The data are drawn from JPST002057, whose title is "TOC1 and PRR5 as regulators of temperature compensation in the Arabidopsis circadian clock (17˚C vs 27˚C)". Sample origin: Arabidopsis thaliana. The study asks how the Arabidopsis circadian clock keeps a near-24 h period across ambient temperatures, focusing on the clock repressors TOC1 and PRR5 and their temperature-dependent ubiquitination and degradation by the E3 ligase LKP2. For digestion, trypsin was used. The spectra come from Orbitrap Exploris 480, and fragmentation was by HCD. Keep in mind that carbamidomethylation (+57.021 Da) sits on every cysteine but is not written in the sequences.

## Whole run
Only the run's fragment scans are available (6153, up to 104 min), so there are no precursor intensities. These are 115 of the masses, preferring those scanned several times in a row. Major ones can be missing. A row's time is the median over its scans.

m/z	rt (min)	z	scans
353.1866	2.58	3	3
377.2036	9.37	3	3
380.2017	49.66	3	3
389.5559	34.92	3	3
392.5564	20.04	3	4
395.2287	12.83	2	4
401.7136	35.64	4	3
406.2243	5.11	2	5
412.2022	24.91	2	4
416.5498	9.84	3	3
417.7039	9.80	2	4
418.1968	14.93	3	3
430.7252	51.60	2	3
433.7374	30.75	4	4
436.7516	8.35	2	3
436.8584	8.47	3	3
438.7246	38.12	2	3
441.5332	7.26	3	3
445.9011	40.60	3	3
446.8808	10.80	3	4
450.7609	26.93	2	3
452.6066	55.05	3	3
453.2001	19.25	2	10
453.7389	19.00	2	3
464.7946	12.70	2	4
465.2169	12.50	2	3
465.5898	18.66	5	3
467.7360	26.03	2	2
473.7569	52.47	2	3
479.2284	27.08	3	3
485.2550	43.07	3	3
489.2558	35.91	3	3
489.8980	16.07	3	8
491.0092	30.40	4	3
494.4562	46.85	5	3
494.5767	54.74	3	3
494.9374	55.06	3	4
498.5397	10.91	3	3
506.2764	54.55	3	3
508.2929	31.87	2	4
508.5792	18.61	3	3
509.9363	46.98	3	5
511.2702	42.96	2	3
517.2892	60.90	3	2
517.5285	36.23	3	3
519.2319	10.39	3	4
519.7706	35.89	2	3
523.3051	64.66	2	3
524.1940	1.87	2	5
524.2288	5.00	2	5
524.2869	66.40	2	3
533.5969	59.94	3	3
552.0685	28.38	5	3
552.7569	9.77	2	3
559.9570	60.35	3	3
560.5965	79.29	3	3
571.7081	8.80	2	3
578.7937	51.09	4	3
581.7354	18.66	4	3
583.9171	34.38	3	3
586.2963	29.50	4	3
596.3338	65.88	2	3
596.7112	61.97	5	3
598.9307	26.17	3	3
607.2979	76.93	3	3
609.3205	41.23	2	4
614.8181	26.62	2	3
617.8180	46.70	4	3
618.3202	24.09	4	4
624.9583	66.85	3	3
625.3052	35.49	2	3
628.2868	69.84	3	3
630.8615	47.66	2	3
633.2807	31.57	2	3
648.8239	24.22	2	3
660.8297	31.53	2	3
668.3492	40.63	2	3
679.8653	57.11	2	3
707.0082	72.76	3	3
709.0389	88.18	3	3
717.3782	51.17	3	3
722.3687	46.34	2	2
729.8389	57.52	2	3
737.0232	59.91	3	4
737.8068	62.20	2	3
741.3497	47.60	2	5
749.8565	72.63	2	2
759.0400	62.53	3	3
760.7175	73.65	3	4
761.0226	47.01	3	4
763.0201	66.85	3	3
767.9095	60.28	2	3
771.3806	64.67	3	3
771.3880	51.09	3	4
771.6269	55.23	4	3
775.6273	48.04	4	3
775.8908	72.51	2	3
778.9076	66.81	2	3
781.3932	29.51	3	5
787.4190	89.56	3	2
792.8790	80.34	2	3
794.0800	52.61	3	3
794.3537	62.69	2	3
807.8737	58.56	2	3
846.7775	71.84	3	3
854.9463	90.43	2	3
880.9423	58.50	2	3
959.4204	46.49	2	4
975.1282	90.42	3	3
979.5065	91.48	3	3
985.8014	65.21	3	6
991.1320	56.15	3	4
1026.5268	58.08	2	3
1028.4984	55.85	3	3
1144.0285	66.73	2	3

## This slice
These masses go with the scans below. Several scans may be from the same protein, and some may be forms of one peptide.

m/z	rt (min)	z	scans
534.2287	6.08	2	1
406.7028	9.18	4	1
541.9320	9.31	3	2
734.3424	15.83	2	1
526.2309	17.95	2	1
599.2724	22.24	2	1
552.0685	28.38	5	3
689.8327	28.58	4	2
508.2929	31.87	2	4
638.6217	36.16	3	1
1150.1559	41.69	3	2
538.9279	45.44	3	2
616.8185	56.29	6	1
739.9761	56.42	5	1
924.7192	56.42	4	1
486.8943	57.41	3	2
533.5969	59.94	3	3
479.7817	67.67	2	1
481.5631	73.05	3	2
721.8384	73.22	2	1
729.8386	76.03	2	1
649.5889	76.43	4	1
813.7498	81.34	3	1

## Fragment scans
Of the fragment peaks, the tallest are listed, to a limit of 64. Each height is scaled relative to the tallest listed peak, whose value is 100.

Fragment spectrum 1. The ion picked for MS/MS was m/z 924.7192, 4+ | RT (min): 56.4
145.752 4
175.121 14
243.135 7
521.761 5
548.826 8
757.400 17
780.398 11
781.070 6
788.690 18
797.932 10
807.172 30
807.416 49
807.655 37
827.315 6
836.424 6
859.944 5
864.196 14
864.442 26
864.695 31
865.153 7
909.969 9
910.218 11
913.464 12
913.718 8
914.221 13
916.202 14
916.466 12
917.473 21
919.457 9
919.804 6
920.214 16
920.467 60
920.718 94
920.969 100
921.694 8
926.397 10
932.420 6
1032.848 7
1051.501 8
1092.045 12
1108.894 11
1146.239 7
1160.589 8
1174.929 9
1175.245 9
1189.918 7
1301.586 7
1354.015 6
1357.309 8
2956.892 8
Match: IELDLSLRRPNASENQSSGDRPSLHPSSASAFTR 0.60
Protein: Two-component response regulator-like APRR5 (APRR5, Q6LA42), if the peptide is right
Annotated peaks: p-NH3++++ iso2 at 920.97, p-NH3++++ iso1 at 920.72, p-NH3++++ at 920.47, y14++ at 757.40, p-H2O++++ at 920.21, y1 at 175.12, b20++ at 1092.05, b21+++ at 780.40, b14++ at 797.93, y26+++ at 919.46, b16-H2O++ at 909.97, b9++ at 548.83, y20++ at 1051.50, b2 at 243.14, y10-H2O++ at 521.76

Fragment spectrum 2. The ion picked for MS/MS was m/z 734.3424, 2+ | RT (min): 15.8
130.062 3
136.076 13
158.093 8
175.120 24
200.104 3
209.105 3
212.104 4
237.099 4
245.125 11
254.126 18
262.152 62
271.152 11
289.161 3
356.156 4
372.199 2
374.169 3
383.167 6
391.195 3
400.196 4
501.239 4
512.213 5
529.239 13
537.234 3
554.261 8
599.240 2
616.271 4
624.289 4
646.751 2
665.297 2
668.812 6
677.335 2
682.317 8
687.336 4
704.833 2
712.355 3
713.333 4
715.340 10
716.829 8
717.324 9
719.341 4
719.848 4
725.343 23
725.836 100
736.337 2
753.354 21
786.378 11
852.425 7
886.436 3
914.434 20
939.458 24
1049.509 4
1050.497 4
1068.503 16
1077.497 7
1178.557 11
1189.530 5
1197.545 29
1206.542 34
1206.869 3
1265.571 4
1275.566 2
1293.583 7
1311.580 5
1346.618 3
Match: NREESVAQYESR 0.99
Protein: Two-component response regulator-like APRR5 (APRR5, Q6LA42)
Annotated peaks: p-NH3++ at 725.84, y2 at 262.15, b10 at 1206.54, y10 at 1197.55, y8 at 939.46, y1 at 175.12, p-H2O++ at 725.34, y6 at 753.35, b8 at 914.43, b2-NH3 at 254.13, y9 at 1068.50, b4 at 529.24, imm Y at 136.08, b2 at 271.15, b7 at 786.38, y2-NH3 at 245.13, b6 at 715.34, y5 at 682.32, y1-NH3 at 158.09, y4 at 554.26, b9 at 1077.50, y7 at 852.43, b11 at 1293.58, y11-NH3++ at 668.81, b3-NH3 at 383.17, b4-NH3 at 512.21, a9 at 1049.51, y9-H2O at 1050.50, b5 at 616.27, b3 at 400.20, y4-NH3 at 537.23, y3-NH3 at 374.17, a8 at 886.44, internal AQ at 200.10, y3 at 391.20, y5-NH3 at 665.30, a3 at 372.20, b5-NH3 at 599.24, b11-H2O at 1275.57

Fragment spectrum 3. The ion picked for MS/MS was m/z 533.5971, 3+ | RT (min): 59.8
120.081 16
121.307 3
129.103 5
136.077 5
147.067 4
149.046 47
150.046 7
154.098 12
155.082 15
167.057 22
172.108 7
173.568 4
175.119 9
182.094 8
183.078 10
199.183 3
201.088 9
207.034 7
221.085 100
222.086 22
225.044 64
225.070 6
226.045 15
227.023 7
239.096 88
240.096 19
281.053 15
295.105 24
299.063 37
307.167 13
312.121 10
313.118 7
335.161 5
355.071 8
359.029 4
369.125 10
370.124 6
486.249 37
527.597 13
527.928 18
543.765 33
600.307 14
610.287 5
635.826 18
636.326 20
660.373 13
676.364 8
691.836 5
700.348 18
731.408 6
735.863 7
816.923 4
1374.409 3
Match: QAEAIDFMGASFRR 0.99
Protein: Two-component response regulator-like APRR5 (APRR5, Q6LA42)
Annotated peaks: y8++ at 486.25, y9++ at 543.77, y11++ iso1 at 636.33, p-NH3+++ at 527.93, y11++ at 635.83, y12++ at 700.35, imm F at 120.08, y10++ at 600.31, p-H2O+++ at 527.60, b3-NH3 at 312.12, b2-NH3 at 183.08, y1 at 175.12, b2-H2O at 182.09, a2 at 172.11, y13++ at 735.86, y12-NH3++ at 691.84, b6-H2O at 610.29

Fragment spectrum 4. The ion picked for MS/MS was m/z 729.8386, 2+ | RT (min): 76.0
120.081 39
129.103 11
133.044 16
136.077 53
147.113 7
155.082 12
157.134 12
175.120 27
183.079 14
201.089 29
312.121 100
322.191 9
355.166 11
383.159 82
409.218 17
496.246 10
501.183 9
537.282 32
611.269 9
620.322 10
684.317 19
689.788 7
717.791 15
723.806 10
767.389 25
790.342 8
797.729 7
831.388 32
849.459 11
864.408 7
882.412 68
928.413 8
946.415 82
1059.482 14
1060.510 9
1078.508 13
Match: QAEAIDFM(ox)GASFR 0.99
Protein: Two-component response regulator-like APRR5 (APRR5, Q6LA42)
Annotated peaks: b3-NH3 at 312.12, b4-NH3 at 383.16, y8 at 946.42, y8-CH4SO at 882.41, imm F at 120.08, y5 at 537.28, y7 at 831.39, internal AE at 201.09, y1 at 175.12, y7-CH4SO at 767.39, y6 at 684.32, y3 at 409.22, b2-NH3 at 183.08, b5-NH3 at 496.25, y6-CH4SO at 620.32, y2 at 322.19, b6-NH3 at 611.27, y8-H2O at 928.41

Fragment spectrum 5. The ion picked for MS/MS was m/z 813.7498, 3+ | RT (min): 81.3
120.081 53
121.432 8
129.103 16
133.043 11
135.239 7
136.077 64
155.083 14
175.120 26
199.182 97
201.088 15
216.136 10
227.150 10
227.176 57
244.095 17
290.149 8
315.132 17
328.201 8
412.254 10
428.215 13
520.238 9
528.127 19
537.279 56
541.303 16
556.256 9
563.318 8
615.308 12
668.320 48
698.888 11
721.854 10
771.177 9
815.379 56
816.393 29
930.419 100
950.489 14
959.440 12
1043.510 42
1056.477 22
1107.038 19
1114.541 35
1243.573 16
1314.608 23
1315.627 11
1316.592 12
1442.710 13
Match: LLANELQSKQAEAIDFMGASFR 0.99
Protein: Two-component response regulator-like APRR5 (APRR5, Q6LA42)
Annotated peaks: y8 at 930.42, a2 at 199.18, b2 at 227.18, y5 at 537.28, y7 at 815.38, imm F at 120.08, y6 at 668.32, y9 at 1043.51, y10 at 1114.54, y1 at 175.12, y12 at 1314.61, y20++ at 1107.04, internal NE at 244.10, internal ANE at 315.13, y11 at 1243.57, b5 at 541.30, internal AE at 201.09, internal LANE at 428.22, b13++ at 698.89, b4 at 412.25, y13++ at 721.85, internal SK at 216.14, b10++ at 563.32, internal KQA at 328.20

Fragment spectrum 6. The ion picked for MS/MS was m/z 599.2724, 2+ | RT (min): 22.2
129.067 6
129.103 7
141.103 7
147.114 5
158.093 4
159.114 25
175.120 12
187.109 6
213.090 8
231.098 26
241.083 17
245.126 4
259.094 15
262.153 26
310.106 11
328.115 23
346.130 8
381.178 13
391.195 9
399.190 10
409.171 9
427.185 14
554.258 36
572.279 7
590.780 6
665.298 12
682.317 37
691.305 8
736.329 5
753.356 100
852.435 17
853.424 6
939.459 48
Against scan 2, the neutral mass is about 270.14 Da lighter. Recurring here: that scan's y1, y2, y3, y4, y5, y6, y7 and y8. Shifted by that mass: scan 2's b4 to 259.09 (b2 here), b5 to 346.13 (b3 here).
Match: EESVAQYESR 0.99
Protein: Two-component response regulator-like APRR5 (APRR5, Q6LA42)
Annotated peaks: y6 at 753.36, y8 at 939.46, y5 at 682.32, y4 at 554.26, a2 at 231.10, y2 at 262.15, internal SV-CO at 159.11, b3-H2O at 328.12, b2-H2O at 241.08, y7 at 852.44, b2 at 259.09, b4-H2O at 427.19, y1 at 175.12, y5-NH3 at 665.30, y3 at 391.20, b3 at 346.13, internal SV at 187.11, y6-NH3 at 736.33, y2-NH3 at 245.13, y1-NH3 at 158.09

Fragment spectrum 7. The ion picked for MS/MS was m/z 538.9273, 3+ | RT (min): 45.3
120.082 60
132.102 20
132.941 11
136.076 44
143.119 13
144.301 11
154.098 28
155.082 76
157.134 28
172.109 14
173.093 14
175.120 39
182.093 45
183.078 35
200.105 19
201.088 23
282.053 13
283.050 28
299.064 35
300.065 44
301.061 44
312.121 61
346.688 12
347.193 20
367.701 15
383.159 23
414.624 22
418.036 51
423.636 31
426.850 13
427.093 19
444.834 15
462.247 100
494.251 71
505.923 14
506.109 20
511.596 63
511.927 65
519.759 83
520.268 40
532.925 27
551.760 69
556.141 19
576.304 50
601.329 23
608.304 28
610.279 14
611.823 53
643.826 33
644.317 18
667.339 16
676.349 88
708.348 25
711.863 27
Compared with scan 3, this peptide measures about 15.99 Da heavier. The peaks in common include that scan's y1. Shifted by that mass, divided by the ion's charge: scan 3's y8++ to 494.25, y9++ to 551.76, y10++ to 608.30, y11++ to 643.83, y12++ to 708.35.
Match: QAEAIDFM(ox)GASFRR 0.99
Protein: Two-component response regulator-like APRR5 (APRR5, Q6LA42)
Annotated peaks: y8-CH4SO++ at 462.25, y6-NH3 at 676.35, y8++ at 494.25, y9++ at 551.76, b3-NH3 at 312.12, imm F at 120.08, y11-CH4SO++ at 611.82, y10-CH4SO++ at 576.30, b2-H2O at 182.09, y1 at 175.12, b2-NH3 at 183.08, y11++ at 643.83, y10++ at 608.30, p-H2O+++ at 532.93, y12++ at 708.35, b4-NH3 at 383.16, y6++ at 347.19, b2 at 200.11, a2 at 172.11, b6-H2O at 610.28

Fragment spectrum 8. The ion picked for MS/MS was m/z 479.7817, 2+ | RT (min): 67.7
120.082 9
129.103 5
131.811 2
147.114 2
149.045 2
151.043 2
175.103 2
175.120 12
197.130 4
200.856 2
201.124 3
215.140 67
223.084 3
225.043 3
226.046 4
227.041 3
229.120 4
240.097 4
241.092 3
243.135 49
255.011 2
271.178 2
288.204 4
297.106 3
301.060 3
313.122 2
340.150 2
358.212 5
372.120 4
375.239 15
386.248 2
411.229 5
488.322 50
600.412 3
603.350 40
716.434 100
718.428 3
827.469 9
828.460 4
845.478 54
Match: IELDLSLR 0.99
Protein: Two-component response regulator-like APRR5 (APRR5, Q6LA42)
Annotated peaks: y6 at 716.43, a2 at 215.14, y7 at 845.48, y4 at 488.32, b2 at 243.14, y5 at 603.35, y3 at 375.24, y1 at 175.12, y7-H2O at 827.47, y3-NH3 at 358.21, y2 at 288.20, internal LD at 229.12, internal LS at 201.12, y2-NH3 at 271.18

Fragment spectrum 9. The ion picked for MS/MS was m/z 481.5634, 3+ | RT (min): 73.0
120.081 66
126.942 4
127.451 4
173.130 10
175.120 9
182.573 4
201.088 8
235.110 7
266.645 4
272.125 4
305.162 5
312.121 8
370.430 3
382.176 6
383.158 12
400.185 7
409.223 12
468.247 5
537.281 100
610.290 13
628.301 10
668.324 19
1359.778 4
Against scan 4, this peptide measures about 15.99 Da lighter. The peaks in common include scan 4's y1, y3 and y5. Moved by the same mass: scan 4's y6 to 668.32.
Match: QAEAIDFMGASFR 0.99
Protein: Two-component response regulator-like APRR5 (APRR5, Q6LA42)
Annotated peaks: y5 at 537.28, imm F at 120.08, y6 at 668.32, b6-H2O at 610.29, b4-NH3 at 383.16, y3 at 409.22, b6 at 628.30, y1 at 175.12, b3-NH3 at 312.12, internal AE at 201.09, b4 at 400.19, internal SF at 235.11, b4-H2O at 382.18, y2-NH3 at 305.16, internal AEA at 272.13

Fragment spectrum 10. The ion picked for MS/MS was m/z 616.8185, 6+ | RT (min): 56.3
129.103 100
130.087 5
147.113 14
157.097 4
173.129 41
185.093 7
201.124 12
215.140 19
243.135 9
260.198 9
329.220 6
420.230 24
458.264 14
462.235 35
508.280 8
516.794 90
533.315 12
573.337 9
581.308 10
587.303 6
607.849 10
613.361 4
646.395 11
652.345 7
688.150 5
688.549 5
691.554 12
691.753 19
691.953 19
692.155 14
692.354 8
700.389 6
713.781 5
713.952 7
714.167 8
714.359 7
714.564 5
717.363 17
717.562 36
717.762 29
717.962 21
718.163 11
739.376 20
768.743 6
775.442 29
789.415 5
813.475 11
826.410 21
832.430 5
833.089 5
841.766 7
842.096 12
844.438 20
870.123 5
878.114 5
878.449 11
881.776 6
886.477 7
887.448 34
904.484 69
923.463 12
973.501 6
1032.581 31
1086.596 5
Match: IELDLSLRRPNASENQSSGDRPSLHPSSASAFTR 0.60
Protein: Two-component response regulator-like APRR5 (APRR5, Q6LA42), if the peptide is right
Annotated peaks: y9++ at 462.24, y8 at 826.41, y7 at 739.38, a2 at 215.14, y9 at 923.46, b23+++ iso1 at 842.10, y5 at 581.31, b2 at 243.14, y6 at 652.35, b23+++ at 841.77, y11++ at 587.30, b14-NH3++ at 789.42

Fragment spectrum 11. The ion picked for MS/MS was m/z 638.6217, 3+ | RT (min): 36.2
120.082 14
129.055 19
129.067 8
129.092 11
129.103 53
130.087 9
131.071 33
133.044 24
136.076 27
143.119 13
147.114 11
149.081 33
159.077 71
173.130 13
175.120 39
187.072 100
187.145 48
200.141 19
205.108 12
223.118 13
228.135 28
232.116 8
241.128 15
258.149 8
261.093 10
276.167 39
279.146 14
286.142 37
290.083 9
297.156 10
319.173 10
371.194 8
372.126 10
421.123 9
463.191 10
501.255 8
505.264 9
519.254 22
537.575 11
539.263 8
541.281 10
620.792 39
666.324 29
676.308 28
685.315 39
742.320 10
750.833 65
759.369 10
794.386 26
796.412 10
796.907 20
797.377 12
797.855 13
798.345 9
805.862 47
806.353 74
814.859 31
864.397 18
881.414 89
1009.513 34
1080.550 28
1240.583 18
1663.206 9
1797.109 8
Match: DAVQMECAKSQFNETR 0.99
Protein: Two-component response regulator-like APRR5 (APRR5, Q6LA42)
Annotated peaks: b2 at 187.07, y7 at 881.41, y13-NH3++ at 806.35, a2 at 159.08, y12++ at 750.83, y13-H2O++ at 805.86, y11++ at 685.32, y1 at 175.12, y2 at 276.17, y10++ at 620.79, b3 at 286.14, y8 at 1009.51, y13++ at 814.86, y5 at 666.32, y9 at 1080.55, y11-H2O++ at 676.31, internal VQ at 228.14, y6 at 794.39, imm C(cam) at 133.04, y4 at 519.25, internal AK at 200.14, y10 at 1240.58, y14++ at 864.40, imm F at 120.08, y12-NH3++ at 742.32, internal ME at 261.09, internal EC at 290.08, internal MEC at 421.12, y8++ at 505.26, a3 at 258.15

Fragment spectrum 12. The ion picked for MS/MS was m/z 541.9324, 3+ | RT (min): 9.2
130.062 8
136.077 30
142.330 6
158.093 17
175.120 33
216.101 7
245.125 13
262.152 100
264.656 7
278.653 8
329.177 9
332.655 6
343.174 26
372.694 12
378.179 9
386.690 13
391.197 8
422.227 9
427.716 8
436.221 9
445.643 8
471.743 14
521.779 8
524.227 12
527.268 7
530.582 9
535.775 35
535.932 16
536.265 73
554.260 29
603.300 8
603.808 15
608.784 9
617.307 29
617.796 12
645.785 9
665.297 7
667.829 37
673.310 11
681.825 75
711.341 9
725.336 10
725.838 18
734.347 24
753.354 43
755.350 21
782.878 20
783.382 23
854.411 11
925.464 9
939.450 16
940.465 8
Against scan 2, the neutral mass is about 156.11 Da heavier. Shared peaks include that scan's y1, y2, y3, y4, y6 and y8.
Match: RNREESVAQYESR 0.99
Protein: Two-component response regulator-like APRR5 (APRR5, Q6LA42)
Annotated peaks: y2 at 262.15, b11++ at 681.83, p-NH3+++ at 536.27, y6 at 753.35, b9++ at 535.78, y1 at 175.12, y4 at 554.26, b10++ at 617.31, b5++ at 343.17, y12++ at 734.35, b6-NH3 at 755.35, y12-NH3++ at 725.84, y1-NH3 at 158.09, y8 at 939.45, p-H2O+++ at 535.93, b8++ at 471.74, b6++ at 386.69, y2-NH3 at 245.13, b11-NH3++ at 673.31, b7-NH3 at 854.41, b12++ at 725.34, b7++ at 436.22, b10-NH3++ at 608.78, b8-NH3 at 925.46, b6-NH3++ at 378.18, b4++ at 278.65, y3 at 391.20, b7-NH3++ at 427.72, y5-NH3 at 665.30, y5-H2O++ at 332.66

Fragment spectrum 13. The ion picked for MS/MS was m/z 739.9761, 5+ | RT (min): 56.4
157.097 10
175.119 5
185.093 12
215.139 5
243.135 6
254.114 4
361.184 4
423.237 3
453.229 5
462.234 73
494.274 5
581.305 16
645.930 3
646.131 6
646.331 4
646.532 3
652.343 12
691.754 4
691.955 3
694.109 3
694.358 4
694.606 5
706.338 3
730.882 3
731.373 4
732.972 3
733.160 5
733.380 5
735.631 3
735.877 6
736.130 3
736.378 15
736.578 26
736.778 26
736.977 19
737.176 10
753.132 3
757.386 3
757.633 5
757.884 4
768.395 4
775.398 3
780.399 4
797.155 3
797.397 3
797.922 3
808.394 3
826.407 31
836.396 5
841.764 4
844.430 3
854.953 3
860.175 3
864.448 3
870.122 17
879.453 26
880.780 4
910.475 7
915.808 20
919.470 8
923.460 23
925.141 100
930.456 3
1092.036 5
Match: IELDLSLRRPNASENQSSGDRPSLHPSSASAFTR 0.90
Protein: Two-component response regulator-like APRR5 (APRR5, Q6LA42)
Annotated peaks: b25+++ at 925.14, y9++ at 462.23, y8 at 826.41, b24+++ at 879.45, p-NH3^5 iso1 at 736.78, p-NH3^5 at 736.58, y9 at 923.46, p-NH3^5 iso2 at 736.98, y5 at 581.31, p-H2O^5 at 736.38, internal PS at 185.09, y6 at 652.34, p-NH3^5 iso3 at 737.18, internal PS-CO at 157.10, b16-NH3++ at 910.48, b2 at 243.14, y1 at 175.12, y4 at 494.27, a2 at 215.14, b20++ at 1092.04, b23+++ at 841.76, y7-H2O++ at 361.18, b21+++ at 780.40, y3 at 423.24, b15++ at 854.95, y8-H2O at 808.39, y18++ at 930.46

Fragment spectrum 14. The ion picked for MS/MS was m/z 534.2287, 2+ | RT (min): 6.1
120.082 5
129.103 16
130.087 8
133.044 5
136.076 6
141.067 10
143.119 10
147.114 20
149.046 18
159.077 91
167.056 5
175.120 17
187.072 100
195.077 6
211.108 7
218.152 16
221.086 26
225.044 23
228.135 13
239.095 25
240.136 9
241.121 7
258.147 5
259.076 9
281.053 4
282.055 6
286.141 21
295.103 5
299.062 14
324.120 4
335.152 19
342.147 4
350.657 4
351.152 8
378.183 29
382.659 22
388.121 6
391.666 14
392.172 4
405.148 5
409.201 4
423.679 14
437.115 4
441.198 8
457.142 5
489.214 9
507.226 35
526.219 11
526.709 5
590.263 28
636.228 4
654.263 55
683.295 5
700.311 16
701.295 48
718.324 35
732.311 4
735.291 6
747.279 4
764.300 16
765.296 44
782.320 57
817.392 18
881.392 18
Against scan 11, the neutral mass is about 846.40 Da lighter. Shared peaks include scan 11's b2 and b3. Shifted by that mass, divided by the ion's charge: that scan's y13++ to 391.67 (y6++ here), y14++ to 441.20 (y7++ here).
Match: DAVQM(ox)ECAK 0.99
Protein: Two-component response regulator-like APRR5 (APRR5, Q6LA42)
Annotated peaks: b2 at 187.07, a2 at 159.08, y6 at 782.32, y5 at 654.26, y6-NH3 at 765.30, y4 at 507.23, y6-CH4SO at 718.32, y3 at 378.18, y5-CH4SO at 590.26, y6-H2O++ at 382.66, b3 at 286.14, y1 at 147.11, y7 at 881.39, y7-CH4SO at 817.39, y1-H2O at 129.10, y2 at 218.15, y6++ at 391.67, internal VQ at 228.14, y4-H2O at 489.21, y7++ at 441.20, y1-NH3 at 130.09, imm C(cam) at 133.04, a3 at 258.15, internal QM(ox)E at 405.15, y7-CH4SO++ at 409.20

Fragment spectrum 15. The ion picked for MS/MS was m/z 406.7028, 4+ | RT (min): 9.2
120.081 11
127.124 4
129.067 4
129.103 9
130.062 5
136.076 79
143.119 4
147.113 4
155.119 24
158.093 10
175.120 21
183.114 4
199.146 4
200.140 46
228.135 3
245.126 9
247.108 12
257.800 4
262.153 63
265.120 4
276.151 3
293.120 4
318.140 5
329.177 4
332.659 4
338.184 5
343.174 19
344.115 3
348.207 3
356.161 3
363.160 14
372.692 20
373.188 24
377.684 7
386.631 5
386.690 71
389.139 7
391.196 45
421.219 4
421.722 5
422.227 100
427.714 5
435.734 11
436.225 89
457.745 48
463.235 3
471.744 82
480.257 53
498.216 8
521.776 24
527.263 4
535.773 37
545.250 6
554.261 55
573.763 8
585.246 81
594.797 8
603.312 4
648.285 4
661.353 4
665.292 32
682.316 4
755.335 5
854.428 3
Same neutral mass as scan 12, in a different charge state and at about the same time. Shared peaks include scan 12's b6++, b7++, b8++, b9++, y1, y2, y3 and y4.
Match: RNREESVAQYESR 0.99
Protein: Two-component response regulator-like APRR5 (APRR5, Q6LA42)
Annotated peaks: b7++ at 436.23, b8++ at 471.74, imm Y at 136.08, b6++ at 386.69, y2 at 262.15, y4 at 554.26, y3 at 391.20, b9++ at 535.77, y5-NH3 at 665.29, y3-H2O at 373.19, y1 at 175.12, b5++ at 343.17, y1-NH3 at 158.09, y2-NH3 at 245.13, b6-H2O++ at 377.68, b7-NH3++ at 427.71, y5-H2O++ at 332.66, y5 at 682.32, b9-NH3++ at 527.26, b8-NH3++ at 463.24

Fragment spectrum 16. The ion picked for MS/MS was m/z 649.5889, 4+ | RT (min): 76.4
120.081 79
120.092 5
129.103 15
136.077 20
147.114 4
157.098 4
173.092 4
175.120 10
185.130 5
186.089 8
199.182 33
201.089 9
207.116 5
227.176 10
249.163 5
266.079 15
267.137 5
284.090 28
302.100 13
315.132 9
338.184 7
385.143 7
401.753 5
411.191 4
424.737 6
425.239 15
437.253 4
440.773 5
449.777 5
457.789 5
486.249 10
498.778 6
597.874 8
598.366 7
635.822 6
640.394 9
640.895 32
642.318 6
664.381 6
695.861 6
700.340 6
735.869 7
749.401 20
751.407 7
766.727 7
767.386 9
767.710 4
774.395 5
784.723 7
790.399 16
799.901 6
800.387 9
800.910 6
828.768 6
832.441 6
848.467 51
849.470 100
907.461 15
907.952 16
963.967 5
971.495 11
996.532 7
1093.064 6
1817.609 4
Relative to scan 5, this peptide measures about 156.10 Da heavier. Shared peaks include scan 5's b2 and y1. Moved by the same mass, divided by the ion's charge: scan 5's y7 to 971.50 (y8 here), y13++ to 799.90 (y14++ here).
Match: LLANELQSKQAEAIDFMGASFRR 0.90
Protein: Two-component response regulator-like APRR5 (APRR5, Q6LA42)
Annotated peaks: imm F at 120.08, a2 at 199.18, y21+++ at 790.40, y16++ at 907.46, y8 at 971.50, b2 at 227.18, y8++ at 486.25, y1 at 175.12, internal ANE at 315.13, y6-H2O++ at 338.18, y13++ at 735.87, y20+++ at 766.73, y12++ at 700.34, y14++ at 799.90, y11++ at 635.82

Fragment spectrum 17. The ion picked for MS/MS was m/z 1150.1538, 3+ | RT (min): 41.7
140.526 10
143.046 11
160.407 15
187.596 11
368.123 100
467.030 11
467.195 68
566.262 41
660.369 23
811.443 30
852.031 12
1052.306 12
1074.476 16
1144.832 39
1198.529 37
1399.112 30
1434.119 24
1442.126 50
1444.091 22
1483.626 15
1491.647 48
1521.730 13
Match: DDHVVSGNGGDAQSSCTRPEMEGESADVEVSAR 0.60
Protein: Two-component response regulator-like APRR5 (APRR5, Q6LA42), if the peptide is right
Annotated peaks: b3 at 368.12, b4 at 467.20, y28++ at 1442.13, y29++ at 1491.65, b5 at 566.26, y22++ at 1198.53, y6 at 660.37

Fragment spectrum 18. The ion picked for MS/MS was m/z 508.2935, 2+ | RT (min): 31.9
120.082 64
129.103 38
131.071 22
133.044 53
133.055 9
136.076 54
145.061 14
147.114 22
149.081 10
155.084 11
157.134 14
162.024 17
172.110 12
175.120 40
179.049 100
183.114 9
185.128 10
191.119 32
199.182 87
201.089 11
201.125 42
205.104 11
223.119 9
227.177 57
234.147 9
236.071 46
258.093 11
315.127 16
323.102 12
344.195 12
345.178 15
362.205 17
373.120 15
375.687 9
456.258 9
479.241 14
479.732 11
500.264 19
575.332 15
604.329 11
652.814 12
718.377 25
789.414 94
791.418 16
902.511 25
Match: LLANELQSK 0.99
Protein: Two-component response regulator-like APRR5 (APRR5, Q6LA42)
Annotated peaks: y7 at 789.41, a2 at 199.18, b2 at 227.18, y1-H2O at 129.10, y6 at 718.38, y1 at 147.11, y3 at 362.21, y3-NH3 at 345.18, y3-H2O at 344.20, y5 at 604.33, y2 at 234.15

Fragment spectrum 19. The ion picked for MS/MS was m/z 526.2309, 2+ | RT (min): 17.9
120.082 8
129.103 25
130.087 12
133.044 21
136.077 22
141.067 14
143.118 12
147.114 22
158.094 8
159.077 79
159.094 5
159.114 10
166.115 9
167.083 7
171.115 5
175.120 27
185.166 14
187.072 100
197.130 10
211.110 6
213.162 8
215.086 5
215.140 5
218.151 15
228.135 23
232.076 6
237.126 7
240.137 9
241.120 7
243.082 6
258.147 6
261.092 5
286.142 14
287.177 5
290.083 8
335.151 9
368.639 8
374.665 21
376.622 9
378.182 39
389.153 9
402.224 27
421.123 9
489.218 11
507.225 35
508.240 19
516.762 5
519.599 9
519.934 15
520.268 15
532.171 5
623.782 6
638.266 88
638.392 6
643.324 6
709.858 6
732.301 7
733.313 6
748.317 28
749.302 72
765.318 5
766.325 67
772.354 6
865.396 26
Against scan 14, this peptide measures about 16.00 Da lighter. Shared peaks include scan 14's b2, b3, y1, y2, y3 and y4. Shifted by that mass: that scan's y5 to 638.27, y6 to 766.33, y7 to 865.40.
Match: DAVQMECAK 0.99
Protein: Two-component response regulator-like APRR5 (APRR5, Q6LA42)
Annotated peaks: b2 at 187.07, y5 at 638.27, a2 at 159.08, y6-NH3 at 749.30, y6 at 766.33, y3 at 378.18, y4 at 507.23, y6-H2O at 748.32, y7 at 865.40, y1-H2O at 129.10, internal VQ at 228.14, y1 at 147.11, y6-H2O++ at 374.67, imm C(cam) at 133.04, y2 at 218.15, b3 at 286.14, y1-NH3 at 130.09, internal AV-CO at 143.12, y4-H2O at 489.22, internal QME at 389.15, internal MEC at 421.12, internal EC at 290.08, internal CA at 232.08, internal ME-H2O at 243.08, a3 at 258.15, internal AV at 171.12, internal ME at 261.09

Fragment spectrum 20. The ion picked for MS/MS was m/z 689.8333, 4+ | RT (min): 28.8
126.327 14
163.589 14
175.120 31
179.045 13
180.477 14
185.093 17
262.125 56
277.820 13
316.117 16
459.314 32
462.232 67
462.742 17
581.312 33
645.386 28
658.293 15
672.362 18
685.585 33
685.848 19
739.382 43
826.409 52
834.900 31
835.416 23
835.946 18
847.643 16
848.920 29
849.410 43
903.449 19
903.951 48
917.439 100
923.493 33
Relative to scan 13, this peptide measures about 939.54 Da lighter. Shared peaks include scan 13's y1, y5, y8 and y9++.
Match: RPNASENQSSGDRPSLHPSSASAFTR 0.60
Protein: Two-component response regulator-like APRR5 (APRR5, Q6LA42), if the peptide is right
Annotated peaks: b17++ at 917.44, y9++ at 462.23, y8 at 826.41, y7 at 739.38, y5 at 581.31, p-NH3++++ at 685.59, y1 at 175.12, y16-NH3++ at 834.90, b16++ at 848.92, internal PS at 185.09

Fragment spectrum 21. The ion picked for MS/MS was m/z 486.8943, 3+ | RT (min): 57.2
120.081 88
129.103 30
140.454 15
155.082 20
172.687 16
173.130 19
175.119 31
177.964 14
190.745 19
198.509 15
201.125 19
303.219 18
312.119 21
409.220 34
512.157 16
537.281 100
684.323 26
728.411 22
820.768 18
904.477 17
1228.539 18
The same neutral mass as scan 4, in a different charge state, but 19 min earlier. Recurring here: that scan's y1, y3, y5 and y6.
Match: QAEAIDFM(ox)GASFR 0.90
Protein: Two-component response regulator-like APRR5 (APRR5, Q6LA42)
Annotated peaks: y5 at 537.28, imm F at 120.08, y3 at 409.22, y1 at 175.12, y6 at 684.32, b3-NH3 at 312.12

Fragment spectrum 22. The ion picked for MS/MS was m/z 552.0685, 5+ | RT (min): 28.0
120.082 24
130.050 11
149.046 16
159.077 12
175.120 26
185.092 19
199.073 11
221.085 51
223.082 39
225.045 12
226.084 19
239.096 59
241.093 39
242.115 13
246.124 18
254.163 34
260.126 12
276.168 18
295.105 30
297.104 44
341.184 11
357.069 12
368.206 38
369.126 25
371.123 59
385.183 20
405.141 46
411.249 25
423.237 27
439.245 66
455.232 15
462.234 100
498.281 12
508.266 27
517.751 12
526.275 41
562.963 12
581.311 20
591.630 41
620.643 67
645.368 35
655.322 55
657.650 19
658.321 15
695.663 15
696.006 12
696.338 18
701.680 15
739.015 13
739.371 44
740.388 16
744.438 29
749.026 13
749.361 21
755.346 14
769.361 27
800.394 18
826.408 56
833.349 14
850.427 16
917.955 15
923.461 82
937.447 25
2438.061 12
Relative to scan 13, the neutral mass is about 939.54 Da lighter. The peaks in common include that scan's y1, y3, y5, y8, y9 and y9++. Moved by the same mass, divided by the ion's charge: that scan's b15++ to 385.18 (b7++ here).
Match: RPNASENQSSGDRPSLHPSSASAFTR 0.99
Protein: Two-component response regulator-like APRR5 (APRR5, Q6LA42)
Annotated peaks: y9++ at 462.23, y9 at 923.46, y18+++ at 620.64, b4 at 439.25, y8 at 826.41, b6 at 655.32, y7 at 739.37, y17+++ at 591.63, b5 at 526.28, b3 at 368.21, b2 at 254.16, b5-H2O at 508.27, y3 at 423.24, b7 at 769.36, y1 at 175.12, a4 at 411.25, imm F at 120.08, y5 at 581.31, b7++ at 385.18, internal PS at 185.09, y2 at 276.17, a5 at 498.28, internal AS at 159.08

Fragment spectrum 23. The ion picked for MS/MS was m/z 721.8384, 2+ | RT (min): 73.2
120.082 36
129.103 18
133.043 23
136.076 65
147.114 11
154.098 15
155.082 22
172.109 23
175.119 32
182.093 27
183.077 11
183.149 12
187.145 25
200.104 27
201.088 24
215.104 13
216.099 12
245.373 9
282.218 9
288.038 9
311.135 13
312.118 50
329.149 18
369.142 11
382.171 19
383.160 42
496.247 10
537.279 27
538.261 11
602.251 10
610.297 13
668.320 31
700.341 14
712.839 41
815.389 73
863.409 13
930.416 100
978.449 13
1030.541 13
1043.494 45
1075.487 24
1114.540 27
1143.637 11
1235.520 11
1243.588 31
The same neutral mass as scan 9, at another charge and at about the same time. The peaks in common include scan 9's y1, y5 and y6.
Match: QAEAIDFMGASFR 0.99
Protein: Two-component response regulator-like APRR5 (APRR5, Q6LA42)
Annotated peaks: y8 at 930.42, y7 at 815.39, b3-NH3 at 312.12, y9 at 1043.49, b4-NH3 at 383.16, p-H2O++ at 712.84, imm F at 120.08, y1 at 175.12, y6 at 668.32, y11 at 1243.59, b2 at 200.10, y10 at 1114.54, b2-H2O at 182.09, y5 at 537.28, internal AE at 201.09, a2 at 172.11, b4-H2O at 382.17, b3 at 329.15, b3-H2O at 311.14, internal GAS at 216.10, b2-NH3 at 183.08, b5-NH3 at 496.25

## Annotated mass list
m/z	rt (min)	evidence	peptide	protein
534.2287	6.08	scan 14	DAVQM(ox)ECAK	APRR5
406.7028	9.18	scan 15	RNREESVAQYESR	APRR5
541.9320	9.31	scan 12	RNREESVAQYESR	APRR5
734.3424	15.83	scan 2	NREESVAQYESR	APRR5
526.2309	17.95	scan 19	DAVQMECAK	APRR5
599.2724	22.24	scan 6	EESVAQYESR	APRR5
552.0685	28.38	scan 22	RPNASENQSSGDRPSLHPSSASAFTR	APRR5
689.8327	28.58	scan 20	RPNASENQSSGDRPSLHPSSASAFTR (uncertain)	APRR5, if the peptide is right
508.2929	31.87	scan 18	LLANELQSK	APRR5
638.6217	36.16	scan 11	DAVQMECAKSQFNETR	APRR5
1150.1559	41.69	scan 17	DDHVVSGNGGDAQSSCTRPEMEGESADVEVSAR (uncertain)	APRR5, if the peptide is right
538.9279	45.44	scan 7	QAEAIDFM(ox)GASFRR	APRR5
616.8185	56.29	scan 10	IELDLSLRRPNASENQSSGDRPSLHPSSASAFTR (uncertain)	APRR5, if the peptide is right
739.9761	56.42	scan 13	IELDLSLRRPNASENQSSGDRPSLHPSSASAFTR	APRR5
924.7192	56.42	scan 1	IELDLSLRRPNASENQSSGDRPSLHPSSASAFTR (uncertain)	APRR5, if the peptide is right
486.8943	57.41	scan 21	QAEAIDFM(ox)GASFR	APRR5
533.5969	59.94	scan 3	QAEAIDFMGASFRR	APRR5
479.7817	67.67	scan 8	IELDLSLR	APRR5
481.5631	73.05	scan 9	QAEAIDFMGASFR	APRR5
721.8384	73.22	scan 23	QAEAIDFMGASFR	APRR5
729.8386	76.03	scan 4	QAEAIDFM(ox)GASFR	APRR5
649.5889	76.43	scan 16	LLANELQSKQAEAIDFMGASFRR	APRR5
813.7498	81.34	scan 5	LLANELQSKQAEAIDFMGASFR	APRR5

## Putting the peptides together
- Scans 2, 3, 4, 5, 6, 7, 8, 9, 11, 12, 13, 14, 15, 16, 18, 19, 21, 22 and 23: 13 peptides of Two-component response regulator-like APRR5 (APRR5, Q6LA42). These scans cover residues 237-275 and 279-325 of its 558 residues. Scans 1, 10, 17 and 20 may belong here too.